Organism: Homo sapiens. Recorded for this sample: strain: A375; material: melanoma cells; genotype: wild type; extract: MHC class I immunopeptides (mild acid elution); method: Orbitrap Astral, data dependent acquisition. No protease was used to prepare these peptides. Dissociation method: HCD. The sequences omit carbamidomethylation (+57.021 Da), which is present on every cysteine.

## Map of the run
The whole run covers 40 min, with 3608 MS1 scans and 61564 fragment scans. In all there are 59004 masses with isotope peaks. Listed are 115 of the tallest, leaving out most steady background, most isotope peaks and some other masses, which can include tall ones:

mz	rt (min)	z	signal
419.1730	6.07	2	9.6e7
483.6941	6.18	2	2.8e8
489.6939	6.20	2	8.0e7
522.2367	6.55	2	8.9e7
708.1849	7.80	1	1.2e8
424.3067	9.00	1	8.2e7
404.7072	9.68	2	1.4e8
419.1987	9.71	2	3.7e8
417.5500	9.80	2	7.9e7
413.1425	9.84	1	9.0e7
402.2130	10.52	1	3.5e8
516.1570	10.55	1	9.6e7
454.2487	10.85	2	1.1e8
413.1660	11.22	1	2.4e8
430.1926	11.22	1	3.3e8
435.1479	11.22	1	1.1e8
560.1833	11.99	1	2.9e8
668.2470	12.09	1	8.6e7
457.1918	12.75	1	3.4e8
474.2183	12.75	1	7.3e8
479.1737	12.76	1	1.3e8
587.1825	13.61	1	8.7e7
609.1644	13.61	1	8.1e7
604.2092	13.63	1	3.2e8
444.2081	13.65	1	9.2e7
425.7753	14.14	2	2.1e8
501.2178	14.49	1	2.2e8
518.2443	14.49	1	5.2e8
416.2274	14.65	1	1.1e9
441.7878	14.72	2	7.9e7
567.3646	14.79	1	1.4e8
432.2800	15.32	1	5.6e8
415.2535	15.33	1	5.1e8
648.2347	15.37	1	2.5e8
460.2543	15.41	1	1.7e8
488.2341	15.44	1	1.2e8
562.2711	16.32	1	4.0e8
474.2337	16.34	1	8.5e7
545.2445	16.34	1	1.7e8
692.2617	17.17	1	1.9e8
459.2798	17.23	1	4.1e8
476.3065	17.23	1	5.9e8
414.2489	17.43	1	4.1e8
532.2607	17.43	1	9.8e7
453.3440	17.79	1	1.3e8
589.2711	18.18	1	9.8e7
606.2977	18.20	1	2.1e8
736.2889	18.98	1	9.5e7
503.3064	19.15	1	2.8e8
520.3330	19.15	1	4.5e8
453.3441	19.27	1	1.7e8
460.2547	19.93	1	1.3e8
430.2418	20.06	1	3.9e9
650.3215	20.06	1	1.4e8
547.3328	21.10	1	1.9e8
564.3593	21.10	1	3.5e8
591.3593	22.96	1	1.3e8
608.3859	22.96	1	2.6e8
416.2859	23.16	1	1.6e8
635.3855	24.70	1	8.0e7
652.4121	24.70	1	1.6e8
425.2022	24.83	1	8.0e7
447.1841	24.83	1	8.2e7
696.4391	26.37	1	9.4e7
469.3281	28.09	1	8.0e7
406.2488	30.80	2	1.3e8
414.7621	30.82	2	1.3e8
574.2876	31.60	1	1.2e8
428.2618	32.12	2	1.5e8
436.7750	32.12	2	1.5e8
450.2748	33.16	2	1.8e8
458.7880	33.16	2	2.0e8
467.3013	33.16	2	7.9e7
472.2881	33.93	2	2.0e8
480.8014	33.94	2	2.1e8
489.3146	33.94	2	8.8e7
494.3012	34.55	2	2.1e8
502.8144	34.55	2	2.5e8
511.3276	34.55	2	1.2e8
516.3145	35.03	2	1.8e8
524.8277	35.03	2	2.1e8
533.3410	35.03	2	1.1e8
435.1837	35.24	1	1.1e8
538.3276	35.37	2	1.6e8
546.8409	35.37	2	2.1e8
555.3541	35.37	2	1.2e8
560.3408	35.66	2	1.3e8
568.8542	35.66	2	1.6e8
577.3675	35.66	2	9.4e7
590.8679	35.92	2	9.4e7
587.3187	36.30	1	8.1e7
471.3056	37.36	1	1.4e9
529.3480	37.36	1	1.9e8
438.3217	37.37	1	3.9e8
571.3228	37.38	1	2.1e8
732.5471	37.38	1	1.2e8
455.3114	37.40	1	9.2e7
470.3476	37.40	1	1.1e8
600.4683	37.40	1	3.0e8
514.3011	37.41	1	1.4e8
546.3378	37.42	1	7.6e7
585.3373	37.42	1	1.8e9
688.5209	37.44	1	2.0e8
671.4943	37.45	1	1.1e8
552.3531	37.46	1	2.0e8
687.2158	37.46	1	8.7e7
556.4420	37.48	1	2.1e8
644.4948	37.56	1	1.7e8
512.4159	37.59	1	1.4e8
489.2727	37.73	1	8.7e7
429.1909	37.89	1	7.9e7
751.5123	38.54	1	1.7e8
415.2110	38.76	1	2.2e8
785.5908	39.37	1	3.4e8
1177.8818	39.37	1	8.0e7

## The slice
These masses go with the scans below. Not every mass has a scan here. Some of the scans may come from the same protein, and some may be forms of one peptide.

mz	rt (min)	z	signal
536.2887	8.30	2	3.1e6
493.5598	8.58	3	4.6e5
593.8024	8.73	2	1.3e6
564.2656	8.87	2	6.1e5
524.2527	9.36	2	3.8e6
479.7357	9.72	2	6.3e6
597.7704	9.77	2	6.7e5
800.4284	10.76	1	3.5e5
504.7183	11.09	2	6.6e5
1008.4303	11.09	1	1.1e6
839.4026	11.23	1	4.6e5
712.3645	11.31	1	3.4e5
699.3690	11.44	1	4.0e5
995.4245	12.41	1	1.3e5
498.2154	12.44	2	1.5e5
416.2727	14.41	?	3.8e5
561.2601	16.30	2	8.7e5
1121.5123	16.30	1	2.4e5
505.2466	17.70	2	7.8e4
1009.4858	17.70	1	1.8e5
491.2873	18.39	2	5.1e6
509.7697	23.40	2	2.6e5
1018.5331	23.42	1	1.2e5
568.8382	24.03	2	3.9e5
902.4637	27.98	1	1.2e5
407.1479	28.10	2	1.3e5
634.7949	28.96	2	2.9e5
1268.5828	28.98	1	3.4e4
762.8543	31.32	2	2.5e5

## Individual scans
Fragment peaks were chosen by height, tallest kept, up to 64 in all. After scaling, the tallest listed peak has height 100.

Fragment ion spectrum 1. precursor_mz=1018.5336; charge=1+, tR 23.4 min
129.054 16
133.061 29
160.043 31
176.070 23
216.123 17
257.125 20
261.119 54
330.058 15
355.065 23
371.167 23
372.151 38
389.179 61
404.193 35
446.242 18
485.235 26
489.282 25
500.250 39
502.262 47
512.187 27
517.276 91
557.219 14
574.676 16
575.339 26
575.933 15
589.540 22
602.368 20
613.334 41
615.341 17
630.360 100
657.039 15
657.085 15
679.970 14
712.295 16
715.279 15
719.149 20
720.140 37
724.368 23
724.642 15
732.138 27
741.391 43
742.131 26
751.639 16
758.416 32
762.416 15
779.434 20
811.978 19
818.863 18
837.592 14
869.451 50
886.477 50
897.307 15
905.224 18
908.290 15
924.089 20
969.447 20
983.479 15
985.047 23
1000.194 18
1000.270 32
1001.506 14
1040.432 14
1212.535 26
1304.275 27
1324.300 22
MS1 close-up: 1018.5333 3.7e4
Peak annotations: b6 630.360; b5 517.276; y3 389.179; y2 261.119; b8-NH3 869.451; b8 886.477; y4 502.262; b7-NH3 741.391; b6-NH3 613.334; b5-NH3 500.250; b4 404.193; b7 758.416; y1 133.061; y4-NH3 485.235; a5 489.282; y3-H2O 371.167; b3 257.125; a6 602.368; int(ANFL) 446.242; y5 615.341; y6 762.416; precursor-NH3 1001.506
Best candidate: AANFLLQQN
Conf.: almost certain
Source protein: UV excision repair protein RAD23 homolog B (RAD23B, P54727)

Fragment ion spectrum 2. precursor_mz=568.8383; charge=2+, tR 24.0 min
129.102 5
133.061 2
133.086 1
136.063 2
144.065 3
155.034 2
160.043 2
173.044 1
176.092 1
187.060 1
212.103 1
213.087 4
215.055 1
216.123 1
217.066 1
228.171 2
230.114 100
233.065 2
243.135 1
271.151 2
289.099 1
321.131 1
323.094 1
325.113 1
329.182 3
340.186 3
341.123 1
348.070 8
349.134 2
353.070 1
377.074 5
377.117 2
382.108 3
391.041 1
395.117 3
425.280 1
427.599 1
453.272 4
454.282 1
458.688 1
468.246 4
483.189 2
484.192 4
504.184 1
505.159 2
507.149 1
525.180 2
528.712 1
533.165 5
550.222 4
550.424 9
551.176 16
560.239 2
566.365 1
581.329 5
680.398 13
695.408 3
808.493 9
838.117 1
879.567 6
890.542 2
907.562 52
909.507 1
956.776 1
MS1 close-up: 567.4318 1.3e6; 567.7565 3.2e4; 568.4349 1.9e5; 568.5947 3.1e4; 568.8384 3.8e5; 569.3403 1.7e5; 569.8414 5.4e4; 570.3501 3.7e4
Peak annotations: y2 230.114; b8 907.562; int(PQLEIV) 680.398; b7 808.493; a8 879.567; int(PQLEI) 581.329; int(PQLE) 468.246; y2-NH3 213.087; b6 695.408; y3 329.182; b2 228.171; y1 133.061; b8-NH3 890.542; b8^2 454.282; int(LE) 243.135; y2-H2O 212.103; b5 566.365; y8 909.507
Best candidate: KVPQLEIVPN
Conf.: almost certain
Source protein: Alpha-S1-casein (CSN1S1, P02662, Bos taurus), a common contaminant

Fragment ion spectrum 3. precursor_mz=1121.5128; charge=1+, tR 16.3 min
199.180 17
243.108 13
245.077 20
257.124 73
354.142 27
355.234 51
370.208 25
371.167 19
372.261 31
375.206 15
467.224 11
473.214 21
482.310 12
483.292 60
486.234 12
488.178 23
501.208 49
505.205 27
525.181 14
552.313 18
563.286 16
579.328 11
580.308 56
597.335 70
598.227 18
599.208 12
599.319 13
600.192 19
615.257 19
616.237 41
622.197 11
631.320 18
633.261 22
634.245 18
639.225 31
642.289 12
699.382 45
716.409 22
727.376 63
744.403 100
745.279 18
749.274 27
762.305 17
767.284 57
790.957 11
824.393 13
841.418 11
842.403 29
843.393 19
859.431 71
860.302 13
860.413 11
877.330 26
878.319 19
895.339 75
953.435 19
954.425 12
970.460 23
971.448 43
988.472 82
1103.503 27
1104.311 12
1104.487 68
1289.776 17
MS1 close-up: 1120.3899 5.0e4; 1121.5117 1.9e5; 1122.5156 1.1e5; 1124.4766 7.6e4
Peak annotations: b6 744.403; b8 988.472; y7 895.339; int(QQ) 257.124; b7 859.431; b5 597.335; precursor-NH3 1104.487; b6-NH3 727.376; b4 483.292; y6 767.284; b5-NH3 580.308; b3 355.234; b8-NH3 971.448; y5 639.225; b7-NH3 842.403; precursor-H2O 1103.503; y6-H2O 749.274; int(QNFD) 505.205; y7-H2O 877.330; int(LQQ) 370.208; b8-H2O 970.460; a6 716.409; y2-H2O 245.077; y7-NH3 878.319; int(QQN) 371.167; a2 199.180; y4 525.181; int(QN) 243.108; b7-H2O 841.418; y5-NH3 622.197; b5-H2O 579.328
Best candidate: LLQQNFDED
Conf.: almost certain
Source protein: UV excision repair protein RAD23 homolog B (RAD23B, P54727)

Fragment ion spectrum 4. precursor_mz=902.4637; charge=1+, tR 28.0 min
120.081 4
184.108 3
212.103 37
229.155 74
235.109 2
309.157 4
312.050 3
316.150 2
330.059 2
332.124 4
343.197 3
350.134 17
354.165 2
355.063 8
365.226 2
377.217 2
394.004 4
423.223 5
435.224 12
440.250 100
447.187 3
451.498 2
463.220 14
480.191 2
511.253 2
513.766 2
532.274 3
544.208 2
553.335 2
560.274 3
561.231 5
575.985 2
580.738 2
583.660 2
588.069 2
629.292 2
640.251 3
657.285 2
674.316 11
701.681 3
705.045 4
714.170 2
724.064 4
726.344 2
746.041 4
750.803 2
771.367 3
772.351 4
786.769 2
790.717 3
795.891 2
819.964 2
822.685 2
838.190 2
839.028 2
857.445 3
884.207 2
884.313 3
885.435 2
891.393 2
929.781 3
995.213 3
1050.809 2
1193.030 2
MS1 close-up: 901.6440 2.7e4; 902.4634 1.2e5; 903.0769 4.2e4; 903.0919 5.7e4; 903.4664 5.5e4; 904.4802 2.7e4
Peak annotations: y4 440.250; y2 229.155; int(PN) 212.103; b3 350.134; b4 463.220; a4 435.224; b6 674.316; y4-NH3 423.223; Imm-F 120.081; int(PNP) 309.157; y3 343.197; int(PN-CO) 184.108; b7 771.367; a5 532.274; b5 560.274; b2 235.109; int(SDI) 316.150; b6-NH3 657.285; y5 553.335; precursor-NH3 885.435
Best candidate: FSDIPNPI
Conf.: almost certain
Source protein: Alpha-S1-casein (CSN1S1, P02662, Bos taurus), a common contaminant

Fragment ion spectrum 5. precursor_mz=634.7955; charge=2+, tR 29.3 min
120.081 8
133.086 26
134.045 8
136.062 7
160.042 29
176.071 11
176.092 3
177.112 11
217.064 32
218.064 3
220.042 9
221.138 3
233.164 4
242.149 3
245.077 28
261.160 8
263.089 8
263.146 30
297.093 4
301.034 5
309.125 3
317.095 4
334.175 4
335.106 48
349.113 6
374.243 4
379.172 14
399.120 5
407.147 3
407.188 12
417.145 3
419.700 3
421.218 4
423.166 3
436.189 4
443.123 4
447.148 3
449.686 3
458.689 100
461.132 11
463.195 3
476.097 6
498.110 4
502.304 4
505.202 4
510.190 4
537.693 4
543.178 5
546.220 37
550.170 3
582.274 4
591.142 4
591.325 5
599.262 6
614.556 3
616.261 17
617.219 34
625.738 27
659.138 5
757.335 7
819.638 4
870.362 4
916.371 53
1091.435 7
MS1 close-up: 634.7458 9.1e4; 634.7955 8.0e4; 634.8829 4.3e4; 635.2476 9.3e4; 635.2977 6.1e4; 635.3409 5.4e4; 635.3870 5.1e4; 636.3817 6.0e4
Peak annotations: y2-H2O 245.077; y2 263.089; b2 261.160; y1 134.045; Imm-F 120.081; a2 233.164; b4 502.304; b3 374.243
Best candidate: FLLQQNFDED
Conf.: highly likely
Source protein: UV excision repair protein RAD23 homolog B (RAD23B, P54727)

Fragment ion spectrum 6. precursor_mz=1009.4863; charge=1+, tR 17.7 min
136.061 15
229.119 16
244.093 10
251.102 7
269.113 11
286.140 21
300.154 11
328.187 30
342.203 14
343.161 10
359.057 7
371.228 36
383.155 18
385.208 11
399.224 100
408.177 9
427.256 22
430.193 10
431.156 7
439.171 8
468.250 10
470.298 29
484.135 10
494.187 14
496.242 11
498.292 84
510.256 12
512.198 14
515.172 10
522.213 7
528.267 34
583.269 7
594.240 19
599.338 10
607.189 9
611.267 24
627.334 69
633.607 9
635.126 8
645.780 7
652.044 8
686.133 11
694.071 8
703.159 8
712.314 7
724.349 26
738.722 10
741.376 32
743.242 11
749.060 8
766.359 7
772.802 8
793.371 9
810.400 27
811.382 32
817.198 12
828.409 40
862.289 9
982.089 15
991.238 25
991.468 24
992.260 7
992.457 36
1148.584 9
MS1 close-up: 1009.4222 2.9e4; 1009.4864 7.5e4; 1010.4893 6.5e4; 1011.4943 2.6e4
Peak annotations: b4 399.224; b5 498.292; b6 627.334; b8 828.409; precursor-NH3 992.457; a4 371.228; b8-NH3 811.382; b7 741.376; int(DLV) 328.187; a5 470.298; b8-H2O 810.400; y6 724.349; precursor-H2O 991.468; y5 611.267; b3 286.140; y5-NH3 594.240; y3 383.155; int(DL) 229.119; y4-H2O 494.187; int(LVE) 342.203; y4 512.198; y2 269.113; int(ADL) 300.154; int(VEN) 343.161; a6 599.338; int(VENS) 430.193; int(EN) 244.093; y2-H2O 251.102
Best candidate: VADLVENSY
Conf.: almost certain
Source protein: Vigilin (HDLBP, Q00341)

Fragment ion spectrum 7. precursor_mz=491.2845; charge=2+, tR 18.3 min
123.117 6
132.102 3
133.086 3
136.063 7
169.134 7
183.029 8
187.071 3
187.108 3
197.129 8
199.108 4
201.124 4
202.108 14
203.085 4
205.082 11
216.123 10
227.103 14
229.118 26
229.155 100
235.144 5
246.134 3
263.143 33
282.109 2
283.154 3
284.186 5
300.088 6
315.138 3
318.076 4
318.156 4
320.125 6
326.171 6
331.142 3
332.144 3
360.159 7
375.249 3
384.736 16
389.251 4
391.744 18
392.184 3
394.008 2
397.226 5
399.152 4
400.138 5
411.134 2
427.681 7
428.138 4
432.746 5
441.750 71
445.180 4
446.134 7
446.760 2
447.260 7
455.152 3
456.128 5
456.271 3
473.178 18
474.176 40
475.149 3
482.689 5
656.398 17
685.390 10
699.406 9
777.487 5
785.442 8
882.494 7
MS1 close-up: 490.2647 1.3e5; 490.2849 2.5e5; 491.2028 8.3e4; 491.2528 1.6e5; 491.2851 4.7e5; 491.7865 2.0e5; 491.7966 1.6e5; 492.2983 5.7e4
Peak annotations: y8^2 441.750; y6 656.398; y2 205.082; b2 197.129; y7 785.442; y8 882.494; a2 169.134; b3 326.171; y8-H2O^2 432.746; b7 777.487; b7^2 389.251; y2-H2O 187.071; b8^2 446.760
Best candidate: VPEPKIIDA
Conf.: almost certain
Source protein: Cytochrome c oxidase subunit 5A, mitochondrial (COX5A, P20674)

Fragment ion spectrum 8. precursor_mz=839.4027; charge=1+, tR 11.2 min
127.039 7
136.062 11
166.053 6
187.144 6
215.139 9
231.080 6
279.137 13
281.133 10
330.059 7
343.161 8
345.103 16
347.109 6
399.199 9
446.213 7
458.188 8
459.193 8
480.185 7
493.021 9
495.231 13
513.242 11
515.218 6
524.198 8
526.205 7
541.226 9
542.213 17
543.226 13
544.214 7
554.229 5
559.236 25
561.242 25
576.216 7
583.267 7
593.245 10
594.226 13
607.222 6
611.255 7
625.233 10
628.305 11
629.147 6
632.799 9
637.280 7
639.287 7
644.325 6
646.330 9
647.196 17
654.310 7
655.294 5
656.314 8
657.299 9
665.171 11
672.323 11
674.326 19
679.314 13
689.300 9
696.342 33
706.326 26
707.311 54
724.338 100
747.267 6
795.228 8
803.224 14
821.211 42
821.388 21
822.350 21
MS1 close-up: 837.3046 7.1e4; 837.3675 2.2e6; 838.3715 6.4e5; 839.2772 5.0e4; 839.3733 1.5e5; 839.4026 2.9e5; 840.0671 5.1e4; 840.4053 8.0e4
Peak annotations: b10 724.338; b10-NH3 707.311; a10 696.342; b10-H2O 706.326; precursor-H2O 821.388; b9-NH3 594.226; y9 628.305; b9-H2O 593.245; b9 611.255; b7-NH3 480.185; b8 554.229
Best candidate: PNGGGGGGGLP
Conf.: highly likely
Source protein: Cyclin-dependent kinase 4 (CDK4, P11802)

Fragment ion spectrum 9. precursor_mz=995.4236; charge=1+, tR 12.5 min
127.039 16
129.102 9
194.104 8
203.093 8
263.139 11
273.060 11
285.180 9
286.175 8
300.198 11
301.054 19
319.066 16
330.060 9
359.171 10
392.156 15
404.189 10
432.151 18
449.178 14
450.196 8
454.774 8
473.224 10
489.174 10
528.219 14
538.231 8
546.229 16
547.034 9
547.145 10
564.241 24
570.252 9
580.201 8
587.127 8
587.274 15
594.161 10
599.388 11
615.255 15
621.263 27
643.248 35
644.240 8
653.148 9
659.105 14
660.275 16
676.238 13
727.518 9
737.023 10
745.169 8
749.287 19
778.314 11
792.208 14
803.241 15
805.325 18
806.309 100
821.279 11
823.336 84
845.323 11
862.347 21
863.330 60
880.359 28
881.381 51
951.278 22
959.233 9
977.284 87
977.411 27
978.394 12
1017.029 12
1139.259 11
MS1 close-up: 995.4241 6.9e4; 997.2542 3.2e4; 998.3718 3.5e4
Peak annotations: b9-NH3 806.309; b9 823.336; b10-NH3 863.330; y9 881.381; b8-NH3 643.248; b10 880.359; precursor-H2O 977.411; y7 621.263; y6 564.241; b10-H2O 862.347; b9-H2O 805.325; b8 660.275; b7 546.229; int(GGNY) 392.156; b7-H2O 528.219; precursor-NH3 978.394; y4 450.196
Best candidate: GGPYGGGNYGP
Conf.: almost certain
Source protein: Heterogeneous nuclear ribonucleoproteins A2/B1 (HNRNPA2B1, P22626)

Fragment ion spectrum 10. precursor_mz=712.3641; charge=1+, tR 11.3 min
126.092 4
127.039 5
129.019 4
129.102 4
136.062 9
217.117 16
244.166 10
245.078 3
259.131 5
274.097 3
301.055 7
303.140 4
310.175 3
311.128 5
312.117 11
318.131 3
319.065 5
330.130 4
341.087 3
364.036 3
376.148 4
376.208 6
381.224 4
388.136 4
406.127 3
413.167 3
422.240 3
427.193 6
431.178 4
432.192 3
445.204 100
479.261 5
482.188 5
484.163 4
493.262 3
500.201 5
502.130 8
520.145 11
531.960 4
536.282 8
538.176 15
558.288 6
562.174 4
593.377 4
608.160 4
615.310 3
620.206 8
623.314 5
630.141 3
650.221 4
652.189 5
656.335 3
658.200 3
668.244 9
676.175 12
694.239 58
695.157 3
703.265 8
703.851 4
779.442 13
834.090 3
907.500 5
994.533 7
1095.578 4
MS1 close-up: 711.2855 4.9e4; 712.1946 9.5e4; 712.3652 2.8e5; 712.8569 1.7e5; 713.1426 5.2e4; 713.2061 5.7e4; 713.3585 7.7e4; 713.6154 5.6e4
Peak annotations: y6 445.204; b7 536.282; y7 558.288; y6-H2O 427.193; b6 479.261; b8 623.314; b5 422.240; y8 615.310
Best candidate: PGLPGGGSA
Conf.: almost certain
Source protein: Small ribosomal subunit protein uS15m (MRPS15, P82914)

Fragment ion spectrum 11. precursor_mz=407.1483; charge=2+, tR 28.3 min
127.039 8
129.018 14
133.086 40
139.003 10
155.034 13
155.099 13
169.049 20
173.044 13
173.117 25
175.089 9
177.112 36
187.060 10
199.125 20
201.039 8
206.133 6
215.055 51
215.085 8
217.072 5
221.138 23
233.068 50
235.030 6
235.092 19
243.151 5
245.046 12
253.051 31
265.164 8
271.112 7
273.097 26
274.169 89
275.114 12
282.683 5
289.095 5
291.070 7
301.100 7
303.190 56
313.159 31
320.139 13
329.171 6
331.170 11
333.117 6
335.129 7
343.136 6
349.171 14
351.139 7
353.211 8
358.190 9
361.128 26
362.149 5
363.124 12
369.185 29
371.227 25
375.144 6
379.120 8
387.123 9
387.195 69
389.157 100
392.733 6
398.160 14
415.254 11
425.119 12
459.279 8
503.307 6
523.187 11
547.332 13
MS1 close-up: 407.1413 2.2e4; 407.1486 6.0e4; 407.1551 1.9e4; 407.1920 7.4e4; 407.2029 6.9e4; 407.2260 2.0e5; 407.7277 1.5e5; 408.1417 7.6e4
Peak annotations: no ion series assigned
Best candidate: no confident match

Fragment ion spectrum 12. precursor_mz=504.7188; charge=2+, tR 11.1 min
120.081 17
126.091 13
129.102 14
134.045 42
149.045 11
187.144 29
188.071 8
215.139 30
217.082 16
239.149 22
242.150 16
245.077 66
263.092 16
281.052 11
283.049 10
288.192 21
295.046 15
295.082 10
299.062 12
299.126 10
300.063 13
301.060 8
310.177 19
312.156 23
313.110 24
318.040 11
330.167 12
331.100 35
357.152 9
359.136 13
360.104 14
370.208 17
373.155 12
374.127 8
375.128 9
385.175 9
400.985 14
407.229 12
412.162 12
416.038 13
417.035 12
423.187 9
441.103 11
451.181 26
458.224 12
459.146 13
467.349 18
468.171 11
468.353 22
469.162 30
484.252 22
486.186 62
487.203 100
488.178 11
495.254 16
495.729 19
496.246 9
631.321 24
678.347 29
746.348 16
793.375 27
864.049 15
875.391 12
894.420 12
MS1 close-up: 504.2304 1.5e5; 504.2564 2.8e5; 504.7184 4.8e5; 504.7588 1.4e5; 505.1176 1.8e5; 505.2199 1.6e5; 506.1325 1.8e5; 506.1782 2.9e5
Relative to scan 3, this peptide measures about 113.08 Da lighter. Shifted by that mass: that scan's b3 to 242.150 (b2 here), b4 to 370.208 (b3 here), b5 to 484.252 (b4 here), b6 to 631.321 (b5 here), b7 to 746.348 (b6 here).
Peak annotations: y2-H2O 245.077; y1 134.045; b5 631.321; b4 484.252; b3 370.208; Imm-F 120.081; b2 242.150; b6 746.348; y3-H2O 360.104; b7 875.391
Best candidate: LQQNFDED
Conf.: almost certain
Source protein: UV excision repair protein RAD23 homolog B (RAD23B, P54727)
Another precursor seems to contribute: LTDPEAAKY/2 at m/z 504.26, with b2 215.139; y2 310.177; b3 330.167; y6 678.347; y7 793.375; y8 894.420

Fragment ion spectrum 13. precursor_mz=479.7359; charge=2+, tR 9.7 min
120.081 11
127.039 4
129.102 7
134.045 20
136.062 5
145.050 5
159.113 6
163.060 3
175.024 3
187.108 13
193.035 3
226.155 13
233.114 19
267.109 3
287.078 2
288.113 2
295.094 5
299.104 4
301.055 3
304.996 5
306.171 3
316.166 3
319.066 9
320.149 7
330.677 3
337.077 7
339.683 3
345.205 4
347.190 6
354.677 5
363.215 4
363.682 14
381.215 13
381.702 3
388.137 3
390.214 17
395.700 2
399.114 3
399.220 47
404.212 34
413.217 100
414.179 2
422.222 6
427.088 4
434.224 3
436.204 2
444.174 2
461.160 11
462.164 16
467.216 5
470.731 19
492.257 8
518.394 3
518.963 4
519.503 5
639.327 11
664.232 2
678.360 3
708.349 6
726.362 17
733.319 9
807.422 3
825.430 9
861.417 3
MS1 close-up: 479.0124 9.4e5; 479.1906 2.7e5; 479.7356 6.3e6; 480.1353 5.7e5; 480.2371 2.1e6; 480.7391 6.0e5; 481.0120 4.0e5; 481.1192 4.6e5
Peak annotations: b7^2 413.217; b7-H2O^2 404.212; y1 134.045; y2 233.114; precursor-H2O^2 470.731; b6 726.362; b6^2 363.682; int(SV) 187.108; b2 226.155; Imm-F 120.081; b5 639.327; b7 825.430; y6 733.319; b4 492.257; y3 320.149; b6-H2O 708.349; int(SV-CO) 159.113; b6-H2O^2 354.677; y4 467.216; b3 363.215; b3-H2O 345.205; y7 861.417; b7-H2O 807.422; int(HE) 267.109; int(HEF) 414.179
Best candidate: PKHEFSVD
Conf.: almost certain
Source protein: Copper transport protein ATOX1 (ATOX1, O00244)

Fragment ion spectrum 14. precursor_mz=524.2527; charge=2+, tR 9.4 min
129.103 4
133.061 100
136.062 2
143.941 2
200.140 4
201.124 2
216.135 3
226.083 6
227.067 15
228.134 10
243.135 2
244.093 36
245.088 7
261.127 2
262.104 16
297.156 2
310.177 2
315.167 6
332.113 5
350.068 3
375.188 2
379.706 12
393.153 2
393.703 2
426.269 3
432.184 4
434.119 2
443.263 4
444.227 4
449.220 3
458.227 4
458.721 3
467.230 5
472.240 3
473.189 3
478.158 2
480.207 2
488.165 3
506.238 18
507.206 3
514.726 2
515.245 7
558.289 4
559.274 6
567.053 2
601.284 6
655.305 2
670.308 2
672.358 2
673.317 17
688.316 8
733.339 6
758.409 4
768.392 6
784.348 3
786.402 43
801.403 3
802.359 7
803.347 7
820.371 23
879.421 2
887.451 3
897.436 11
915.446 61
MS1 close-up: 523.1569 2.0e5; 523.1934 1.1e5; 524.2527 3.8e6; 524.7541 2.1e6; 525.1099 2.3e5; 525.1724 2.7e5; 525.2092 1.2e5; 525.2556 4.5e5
Peak annotations: y1 133.061; b9 915.446; b8 786.402; y2-H2O 244.093; y7 820.371; b7 673.317; y2 262.104; b9-H2O 897.436; b3 228.134; y7-NH3 803.347; y7-H2O 802.359; precursor-H2O^2 515.245; y6 733.339; b4 315.167; b8-H2O 768.392; y8^2 467.230; b5 443.263; a3 200.140; b9^2 458.227; a8 758.409; b6 558.289; y4-NH3 473.189; int(KDDI) 472.240; y8-NH3^2 458.721; b9-H2O^2 449.220; int(SK) 216.135; a9 887.451; int(LS) 201.124; y3 375.188; b4-H2O 297.156; int(IE) 243.135; b8^2 393.703; b7-H2O 655.305
Best candidate: GGLSKDDIEN
Conf.: almost certain
Source protein: Stress-70 protein, mitochondrial (HSPA9, P38646)

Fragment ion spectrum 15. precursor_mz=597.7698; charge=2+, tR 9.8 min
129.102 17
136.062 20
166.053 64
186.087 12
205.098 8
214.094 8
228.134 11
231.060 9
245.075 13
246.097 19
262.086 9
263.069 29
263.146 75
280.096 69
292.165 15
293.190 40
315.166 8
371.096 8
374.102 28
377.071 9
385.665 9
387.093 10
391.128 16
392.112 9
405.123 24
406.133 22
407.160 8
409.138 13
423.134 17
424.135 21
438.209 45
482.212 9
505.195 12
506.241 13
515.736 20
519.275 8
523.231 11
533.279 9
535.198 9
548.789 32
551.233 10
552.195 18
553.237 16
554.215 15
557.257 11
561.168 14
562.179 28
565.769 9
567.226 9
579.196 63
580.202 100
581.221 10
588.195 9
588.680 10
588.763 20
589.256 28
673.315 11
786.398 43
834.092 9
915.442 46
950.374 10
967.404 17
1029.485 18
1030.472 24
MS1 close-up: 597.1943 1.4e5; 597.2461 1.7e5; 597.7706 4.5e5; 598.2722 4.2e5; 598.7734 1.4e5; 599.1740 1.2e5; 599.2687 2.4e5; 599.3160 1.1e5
Against scan 14, the neutral mass is about 147.03 Da heavier. Recurring here: that scan's b3, b4, b7, b8 and b9. Moved by the same mass: that scan's y1 to 280.096 (y2 here), y2 to 409.138 (y3 here), y7 to 967.404 (y8 here).
Peak annotations: y2 280.096; y1 166.053; b9 915.442; b8 786.398; y2-NH3 263.069; precursor-NH3^2 589.256; precursor-H2O^2 588.763; b10 1029.485; y8 967.404; y3-H2O 391.128; b10-H2O^2 506.241; y3 409.138; y4-NH3 505.195; b7 673.315; b3 228.134; y8-NH3 950.374; precursor-CH4SO^2 565.769; y3-NH3 392.112; y2-H2O 262.086; b4 315.166
Best candidate: GGLSKDDIENM(+15.99)
Conf.: almost certain
Source protein: Stress-70 protein, mitochondrial (HSPA9, P38646)

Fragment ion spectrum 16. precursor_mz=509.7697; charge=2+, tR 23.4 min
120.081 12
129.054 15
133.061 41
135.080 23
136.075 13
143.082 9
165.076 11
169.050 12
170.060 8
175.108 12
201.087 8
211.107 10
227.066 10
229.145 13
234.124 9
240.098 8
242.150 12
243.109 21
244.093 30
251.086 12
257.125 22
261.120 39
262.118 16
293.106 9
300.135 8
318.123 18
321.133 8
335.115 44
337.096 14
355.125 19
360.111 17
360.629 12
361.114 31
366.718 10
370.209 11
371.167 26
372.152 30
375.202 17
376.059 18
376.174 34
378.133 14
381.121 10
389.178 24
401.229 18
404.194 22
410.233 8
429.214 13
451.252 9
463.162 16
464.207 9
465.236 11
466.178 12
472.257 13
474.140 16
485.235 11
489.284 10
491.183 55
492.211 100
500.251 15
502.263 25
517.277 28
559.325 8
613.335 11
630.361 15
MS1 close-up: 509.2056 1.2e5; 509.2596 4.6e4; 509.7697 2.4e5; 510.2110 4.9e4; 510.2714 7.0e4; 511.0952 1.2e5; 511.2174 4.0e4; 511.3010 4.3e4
Same neutral mass as scan 1, in a different charge state and at about the same time. Shared peaks include that scan's b3, b4, b5, b6, y1, y2, y3 and y4.
Peak annotations: y1 133.061; y2 261.120; y2-NH3 244.093; y3-NH3 372.152; b5 517.277; y3-H2O 371.167; y4 502.263; y3 389.178; b3 257.125; b4 404.194; y2-H2O 243.109; int(NFL) 375.202; b6 630.361; b5-NH3 500.251; Imm-F 120.081; b6-NH3 613.335; int(LQQ) 370.209; y4-NH3 485.235; a5 489.284; b2 143.082; b3-NH3 240.098
Best candidate: AANFLLQQN
Conf.: almost certain
Source protein: UV excision repair protein RAD23 homolog B (RAD23B, P54727)

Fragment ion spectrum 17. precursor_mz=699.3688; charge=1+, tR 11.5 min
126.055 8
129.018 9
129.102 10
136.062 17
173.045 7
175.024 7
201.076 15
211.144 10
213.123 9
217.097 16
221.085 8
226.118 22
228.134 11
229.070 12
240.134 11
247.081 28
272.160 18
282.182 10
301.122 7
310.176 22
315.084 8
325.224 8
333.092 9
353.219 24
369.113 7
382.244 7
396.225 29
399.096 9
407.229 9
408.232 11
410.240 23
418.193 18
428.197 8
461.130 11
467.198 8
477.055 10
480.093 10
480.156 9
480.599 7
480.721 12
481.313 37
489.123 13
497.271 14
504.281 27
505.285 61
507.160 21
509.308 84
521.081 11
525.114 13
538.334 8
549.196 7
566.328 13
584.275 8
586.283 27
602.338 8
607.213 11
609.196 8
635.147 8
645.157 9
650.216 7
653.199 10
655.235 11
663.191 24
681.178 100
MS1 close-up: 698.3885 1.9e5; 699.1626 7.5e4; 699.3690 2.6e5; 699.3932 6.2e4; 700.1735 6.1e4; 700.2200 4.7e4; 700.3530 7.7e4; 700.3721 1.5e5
Peak annotations: b6 509.308; a6 481.313; int(PAAGV) 396.225; y7 586.283; b4 353.219; b5 410.240; y5 418.193; b7 566.328; int(AGV) 228.134; int(PAA) 240.134; b2 211.144; b3 282.182; a4 325.224; a7 538.334; a5 382.244
Best candidate: LPAAGVGD
Conf.: almost certain
Source protein: Large ribosomal subunit protein uL14 (RPL23, P62829)

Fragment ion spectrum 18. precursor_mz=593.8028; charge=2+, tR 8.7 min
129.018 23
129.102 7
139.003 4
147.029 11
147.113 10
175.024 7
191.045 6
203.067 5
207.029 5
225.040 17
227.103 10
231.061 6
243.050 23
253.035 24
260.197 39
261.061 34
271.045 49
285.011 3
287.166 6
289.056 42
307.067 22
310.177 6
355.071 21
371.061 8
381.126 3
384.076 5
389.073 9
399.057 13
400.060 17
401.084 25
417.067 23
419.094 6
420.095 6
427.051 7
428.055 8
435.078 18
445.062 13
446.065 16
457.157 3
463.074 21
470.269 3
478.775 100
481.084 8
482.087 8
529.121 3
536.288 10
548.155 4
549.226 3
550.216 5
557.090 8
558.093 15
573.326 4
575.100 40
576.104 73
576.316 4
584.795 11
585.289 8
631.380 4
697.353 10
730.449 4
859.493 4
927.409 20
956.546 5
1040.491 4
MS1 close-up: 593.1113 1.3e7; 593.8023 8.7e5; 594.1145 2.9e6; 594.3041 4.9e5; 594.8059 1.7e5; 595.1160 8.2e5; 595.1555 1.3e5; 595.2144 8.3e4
Peak annotations: y8^2 478.775; y2 260.197; b8 927.409; precursor-H2O^2 584.795; y1 147.113; y9^2 536.288; int(PEVQKD) 697.353; precursor-NH3^2 585.289; y1-H2O 129.102; b2 231.061; a2 203.067; y8 956.546; y6 730.449; y7 859.493; y5 631.380; b9 1040.491; b4 457.157
Best candidate: DDPEVQKDIK
Conf.: almost certain
Source protein: Stress-70 protein, mitochondrial (HSPA9, P38646)

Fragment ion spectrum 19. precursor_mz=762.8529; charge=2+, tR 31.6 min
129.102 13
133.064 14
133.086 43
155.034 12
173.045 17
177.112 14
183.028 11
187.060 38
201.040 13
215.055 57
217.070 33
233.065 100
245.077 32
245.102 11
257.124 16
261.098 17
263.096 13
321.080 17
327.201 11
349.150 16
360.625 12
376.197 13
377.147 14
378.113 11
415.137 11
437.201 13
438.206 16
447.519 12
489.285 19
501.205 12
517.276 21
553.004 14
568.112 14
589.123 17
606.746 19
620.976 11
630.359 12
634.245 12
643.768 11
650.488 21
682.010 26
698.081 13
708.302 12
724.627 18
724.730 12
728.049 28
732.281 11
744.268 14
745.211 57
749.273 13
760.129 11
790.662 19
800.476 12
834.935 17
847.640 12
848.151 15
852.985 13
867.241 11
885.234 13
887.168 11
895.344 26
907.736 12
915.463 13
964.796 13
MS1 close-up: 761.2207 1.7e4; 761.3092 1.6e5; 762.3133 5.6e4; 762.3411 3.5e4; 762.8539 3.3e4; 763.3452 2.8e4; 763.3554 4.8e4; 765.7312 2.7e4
Relative to scan 1, this peptide measures about 506.16 Da heavier. Shared peaks include scan 1's b3, b5 and b6. Shifted by that mass: that scan's y3 to 895.344 (y7 here).
Peak annotations: y2-H2O 245.077; y7 895.344; b5 517.276; a5 489.285; b3 257.124; y6-H2O 749.273; b6 630.359; y3 378.113
Best candidate: AANFLLQQNFDED
Conf.: highly likely
Source protein: UV excision repair protein RAD23 homolog B (RAD23B, P54727)

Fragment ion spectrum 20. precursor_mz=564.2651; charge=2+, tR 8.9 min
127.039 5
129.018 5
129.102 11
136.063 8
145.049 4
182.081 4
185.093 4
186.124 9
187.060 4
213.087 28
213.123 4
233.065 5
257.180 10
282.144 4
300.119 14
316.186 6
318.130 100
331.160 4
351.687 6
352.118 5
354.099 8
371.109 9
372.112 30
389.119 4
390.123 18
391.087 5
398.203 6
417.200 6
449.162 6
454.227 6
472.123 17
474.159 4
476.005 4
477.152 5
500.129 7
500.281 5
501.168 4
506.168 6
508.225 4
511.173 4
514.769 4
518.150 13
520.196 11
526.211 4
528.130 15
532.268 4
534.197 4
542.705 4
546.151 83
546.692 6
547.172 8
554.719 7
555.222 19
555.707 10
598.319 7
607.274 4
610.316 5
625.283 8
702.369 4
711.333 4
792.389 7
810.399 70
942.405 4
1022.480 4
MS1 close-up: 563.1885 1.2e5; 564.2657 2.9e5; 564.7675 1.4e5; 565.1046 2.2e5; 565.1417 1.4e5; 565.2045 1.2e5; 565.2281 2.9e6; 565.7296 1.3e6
Peak annotations: y3 318.130; b8 810.399; y3-H2O 300.119; b2 186.124; int(PDPDTV) 625.283; b8-H2O 792.389; b4 398.203; y4 417.200; b9^2 454.227; b10 1022.480; y9 942.405; int(PDPDT) 526.211; b7 711.333
Best candidate: GKPDPDTVPDS
Conf.: highly likely
Source protein: Large ribosomal subunit protein uL10m (MRPL10, Q7Z7H8)

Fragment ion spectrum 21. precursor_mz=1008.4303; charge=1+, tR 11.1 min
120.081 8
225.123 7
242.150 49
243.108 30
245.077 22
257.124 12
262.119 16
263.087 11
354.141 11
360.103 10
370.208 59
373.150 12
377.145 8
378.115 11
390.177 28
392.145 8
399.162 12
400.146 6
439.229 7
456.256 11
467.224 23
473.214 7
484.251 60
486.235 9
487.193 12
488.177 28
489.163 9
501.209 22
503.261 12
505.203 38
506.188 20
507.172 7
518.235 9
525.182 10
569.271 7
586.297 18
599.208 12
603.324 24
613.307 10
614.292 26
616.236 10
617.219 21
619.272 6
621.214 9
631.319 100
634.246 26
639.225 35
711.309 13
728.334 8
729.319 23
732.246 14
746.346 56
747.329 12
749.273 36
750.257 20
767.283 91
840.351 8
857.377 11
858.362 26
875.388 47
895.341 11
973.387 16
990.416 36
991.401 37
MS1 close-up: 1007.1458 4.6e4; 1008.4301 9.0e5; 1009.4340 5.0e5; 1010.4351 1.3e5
Same neutral mass as scan 12, at another charge and at about the same time. The peaks in common include scan 12's b2, b3, b4, b5, b6 and b7.
Peak annotations: b5 631.319; y6 767.283; b4 484.251; b3 370.208; b6 746.346; b2 242.150; b7 875.388; int(QNFD) 505.203; precursor-NH3 991.401; precursor-H2O 990.416; y6-H2O 749.273; y5 639.225; int(QN) 243.108; int(QNF) 390.177; b7-NH3 858.362; b5-NH3 614.292; a5 603.324; b4-NH3 467.224; b6-NH3 729.319; y2-H2O 245.077; int(NFDE) 506.188; y6-NH3 750.257; int(NF) 262.119; int(QQ) 257.124; y2 263.087; a4 456.256; y3 378.115; b7-H2O 857.377; y7 895.341; y3-H2O 360.103; y4 525.182; b5-H2O 613.307; int(QQNF) 518.235; y5-H2O 621.214; int(FDE) 392.145; int(NFD) 377.145; b6-H2O 728.334; Imm-F 120.081; y4-H2O 507.172
Best candidate: LQQNFDED
Conf.: almost certain
Source protein: UV excision repair protein RAD23 homolog B (RAD23B, P54727)

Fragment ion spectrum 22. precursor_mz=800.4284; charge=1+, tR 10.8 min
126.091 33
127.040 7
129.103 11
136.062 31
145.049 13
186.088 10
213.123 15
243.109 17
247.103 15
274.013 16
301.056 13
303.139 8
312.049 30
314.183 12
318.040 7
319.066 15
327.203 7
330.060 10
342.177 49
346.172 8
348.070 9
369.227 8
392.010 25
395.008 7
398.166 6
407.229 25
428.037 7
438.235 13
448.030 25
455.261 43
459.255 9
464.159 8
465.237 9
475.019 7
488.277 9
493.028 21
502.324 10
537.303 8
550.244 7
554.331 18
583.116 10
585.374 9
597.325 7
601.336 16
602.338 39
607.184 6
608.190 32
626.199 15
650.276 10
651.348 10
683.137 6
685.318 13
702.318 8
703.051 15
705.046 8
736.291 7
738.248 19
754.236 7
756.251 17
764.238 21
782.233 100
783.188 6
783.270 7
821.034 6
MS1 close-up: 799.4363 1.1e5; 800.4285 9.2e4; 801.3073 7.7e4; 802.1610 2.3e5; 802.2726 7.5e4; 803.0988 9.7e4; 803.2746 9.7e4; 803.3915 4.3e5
Peak annotations: b4 342.177; b5 455.261; b6 554.331; b3 243.109; y2 247.103; b5-NH3 438.235; a4 314.183; b2 186.088; b7-NH3 651.348; y4 459.255; b6-NH3 537.303; y3 346.172; int(IVN) 327.203
Best candidate: NAGVIVNN
Conf.: almost certain
Source protein: Large ribosomal subunit protein uL14 (RPL23, P62829)

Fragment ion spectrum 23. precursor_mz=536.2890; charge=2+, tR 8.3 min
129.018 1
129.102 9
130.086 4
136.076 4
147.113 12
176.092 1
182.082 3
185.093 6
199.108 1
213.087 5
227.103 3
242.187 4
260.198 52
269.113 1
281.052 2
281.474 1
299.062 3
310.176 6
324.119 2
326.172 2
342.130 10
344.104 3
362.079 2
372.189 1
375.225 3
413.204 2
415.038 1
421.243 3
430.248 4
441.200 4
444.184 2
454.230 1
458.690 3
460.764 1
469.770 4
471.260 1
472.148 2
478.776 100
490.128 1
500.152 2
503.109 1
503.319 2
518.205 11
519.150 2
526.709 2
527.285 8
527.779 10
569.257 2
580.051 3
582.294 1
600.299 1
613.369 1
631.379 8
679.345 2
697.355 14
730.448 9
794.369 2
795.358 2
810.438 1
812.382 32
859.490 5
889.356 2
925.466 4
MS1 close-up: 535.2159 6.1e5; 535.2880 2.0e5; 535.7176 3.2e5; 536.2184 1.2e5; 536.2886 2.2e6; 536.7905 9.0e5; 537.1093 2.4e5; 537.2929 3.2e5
Compared with scan 18, this peptide measures about 115.03 Da lighter. The peaks in common include scan 18's y1, y2, y5, y6, y7 and y8^2. Shifted by that mass: that scan's b4 to 342.130 (b3 here), b8 to 812.382 (b7 here), b9 to 925.466 (b8 here).
Peak annotations: y8^2 478.776; y2 260.198; b7 812.382; b6 697.355; y1 147.113; b3 342.130; precursor-NH3^2 527.779; y6 730.448; y1-H2O 129.102; precursor-H2O^2 527.285; y5 631.379; a2 185.093; b2 213.087; y7 859.490; b4 441.200; y7^2 430.248; b8 925.466; y2-H2O 242.187; y8-H2O^2 469.770; y1-NH3 130.086; int(PE) 227.103; y7-H2O^2 421.243; y3 375.225; y4 503.319; b5 569.257; b7-H2O 794.369; b3-H2O 324.119; int(PEV) 326.172; a4 413.204; b6-H2O 679.345; b7-NH3 795.358; int(PE-CO) 199.108; int(VQKD) 471.260; y5-H2O 613.369; b8-H2O^2 454.230; int(QKD) 372.189
Best candidate: DPEVQKDIK
Conf.: almost certain
Source protein: Stress-70 protein, mitochondrial (HSPA9, P38646)

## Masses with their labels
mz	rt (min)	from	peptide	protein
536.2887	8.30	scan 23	DPEVQKDIK	HSPA9
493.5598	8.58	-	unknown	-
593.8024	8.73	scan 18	DDPEVQKDIK	HSPA9
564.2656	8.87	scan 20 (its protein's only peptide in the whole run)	GKPDPDTVPDS	MRPL10 (rests on one peptide)
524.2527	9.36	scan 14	GGLSKDDIEN	HSPA9
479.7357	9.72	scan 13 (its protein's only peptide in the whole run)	PKHEFSVD	ATOX1 (rests on one peptide)
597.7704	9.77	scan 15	GGLSKDDIENM(+15.99)	HSPA9
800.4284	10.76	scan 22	NAGVIVNN	RPL23
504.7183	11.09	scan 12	LQQNFDED	RAD23B
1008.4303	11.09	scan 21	LQQNFDED	RAD23B
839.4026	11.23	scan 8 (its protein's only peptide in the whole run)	PNGGGGGGGLP	CDK4 (rests on one peptide)
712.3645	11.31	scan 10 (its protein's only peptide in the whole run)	PGLPGGGSA	MRPS15 (rests on one peptide)
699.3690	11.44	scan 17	LPAAGVGD	RPL23
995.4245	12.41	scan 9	GGPYGGGNYGP	HNRNPA2B1
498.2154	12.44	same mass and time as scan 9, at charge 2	GGPYGGGNYGP	HNRNPA2B1
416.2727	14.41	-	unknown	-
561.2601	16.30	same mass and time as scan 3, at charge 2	LLQQNFDED	RAD23B
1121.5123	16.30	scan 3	LLQQNFDED	RAD23B
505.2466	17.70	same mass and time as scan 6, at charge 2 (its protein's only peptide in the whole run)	VADLVENSY	HDLBP (rests on one peptide)
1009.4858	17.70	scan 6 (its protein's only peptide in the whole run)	VADLVENSY	HDLBP (rests on one peptide)
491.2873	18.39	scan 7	VPEPKIIDA	COX5A
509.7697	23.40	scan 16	AANFLLQQN	RAD23B
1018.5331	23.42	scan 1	AANFLLQQN	RAD23B
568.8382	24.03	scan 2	KVPQLEIVPN	CSN1S1 of Bos taurus, a contaminant
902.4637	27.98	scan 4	FSDIPNPI	CSN1S1 of Bos taurus, a contaminant
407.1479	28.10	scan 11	unknown	-
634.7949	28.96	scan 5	FLLQQNFDED	RAD23B
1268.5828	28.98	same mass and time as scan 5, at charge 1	FLLQQNFDED	RAD23B
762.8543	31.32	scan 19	AANFLLQQNFDED	RAD23B

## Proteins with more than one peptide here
- Scans 1, 3, 5, 12, 16, 19 and 21: 5 peptides of UV excision repair protein RAD23 homolog B (RAD23B, P54727). These scans cover residues 397-409 of its 409 residues.
- Scans 2 and 4: 2 peptides of Alpha-S1-casein (CSN1S1, P02662, Bos taurus), a common contaminant. These scans cover residues 120-129 and 194-201 of its 214 residues.
- Scans 14, 15, 18 and 23: 4 peptides of Stress-70 protein, mitochondrial (HSPA9, P38646). These scans cover residues 129-138 and 551-561 of its 679 residues.
- Scans 17 and 22: 2 peptides of Large ribosomal subunit protein uL14 (RPL23, P62829). These scans cover residues 52-59 and 101-108 of its 140 residues.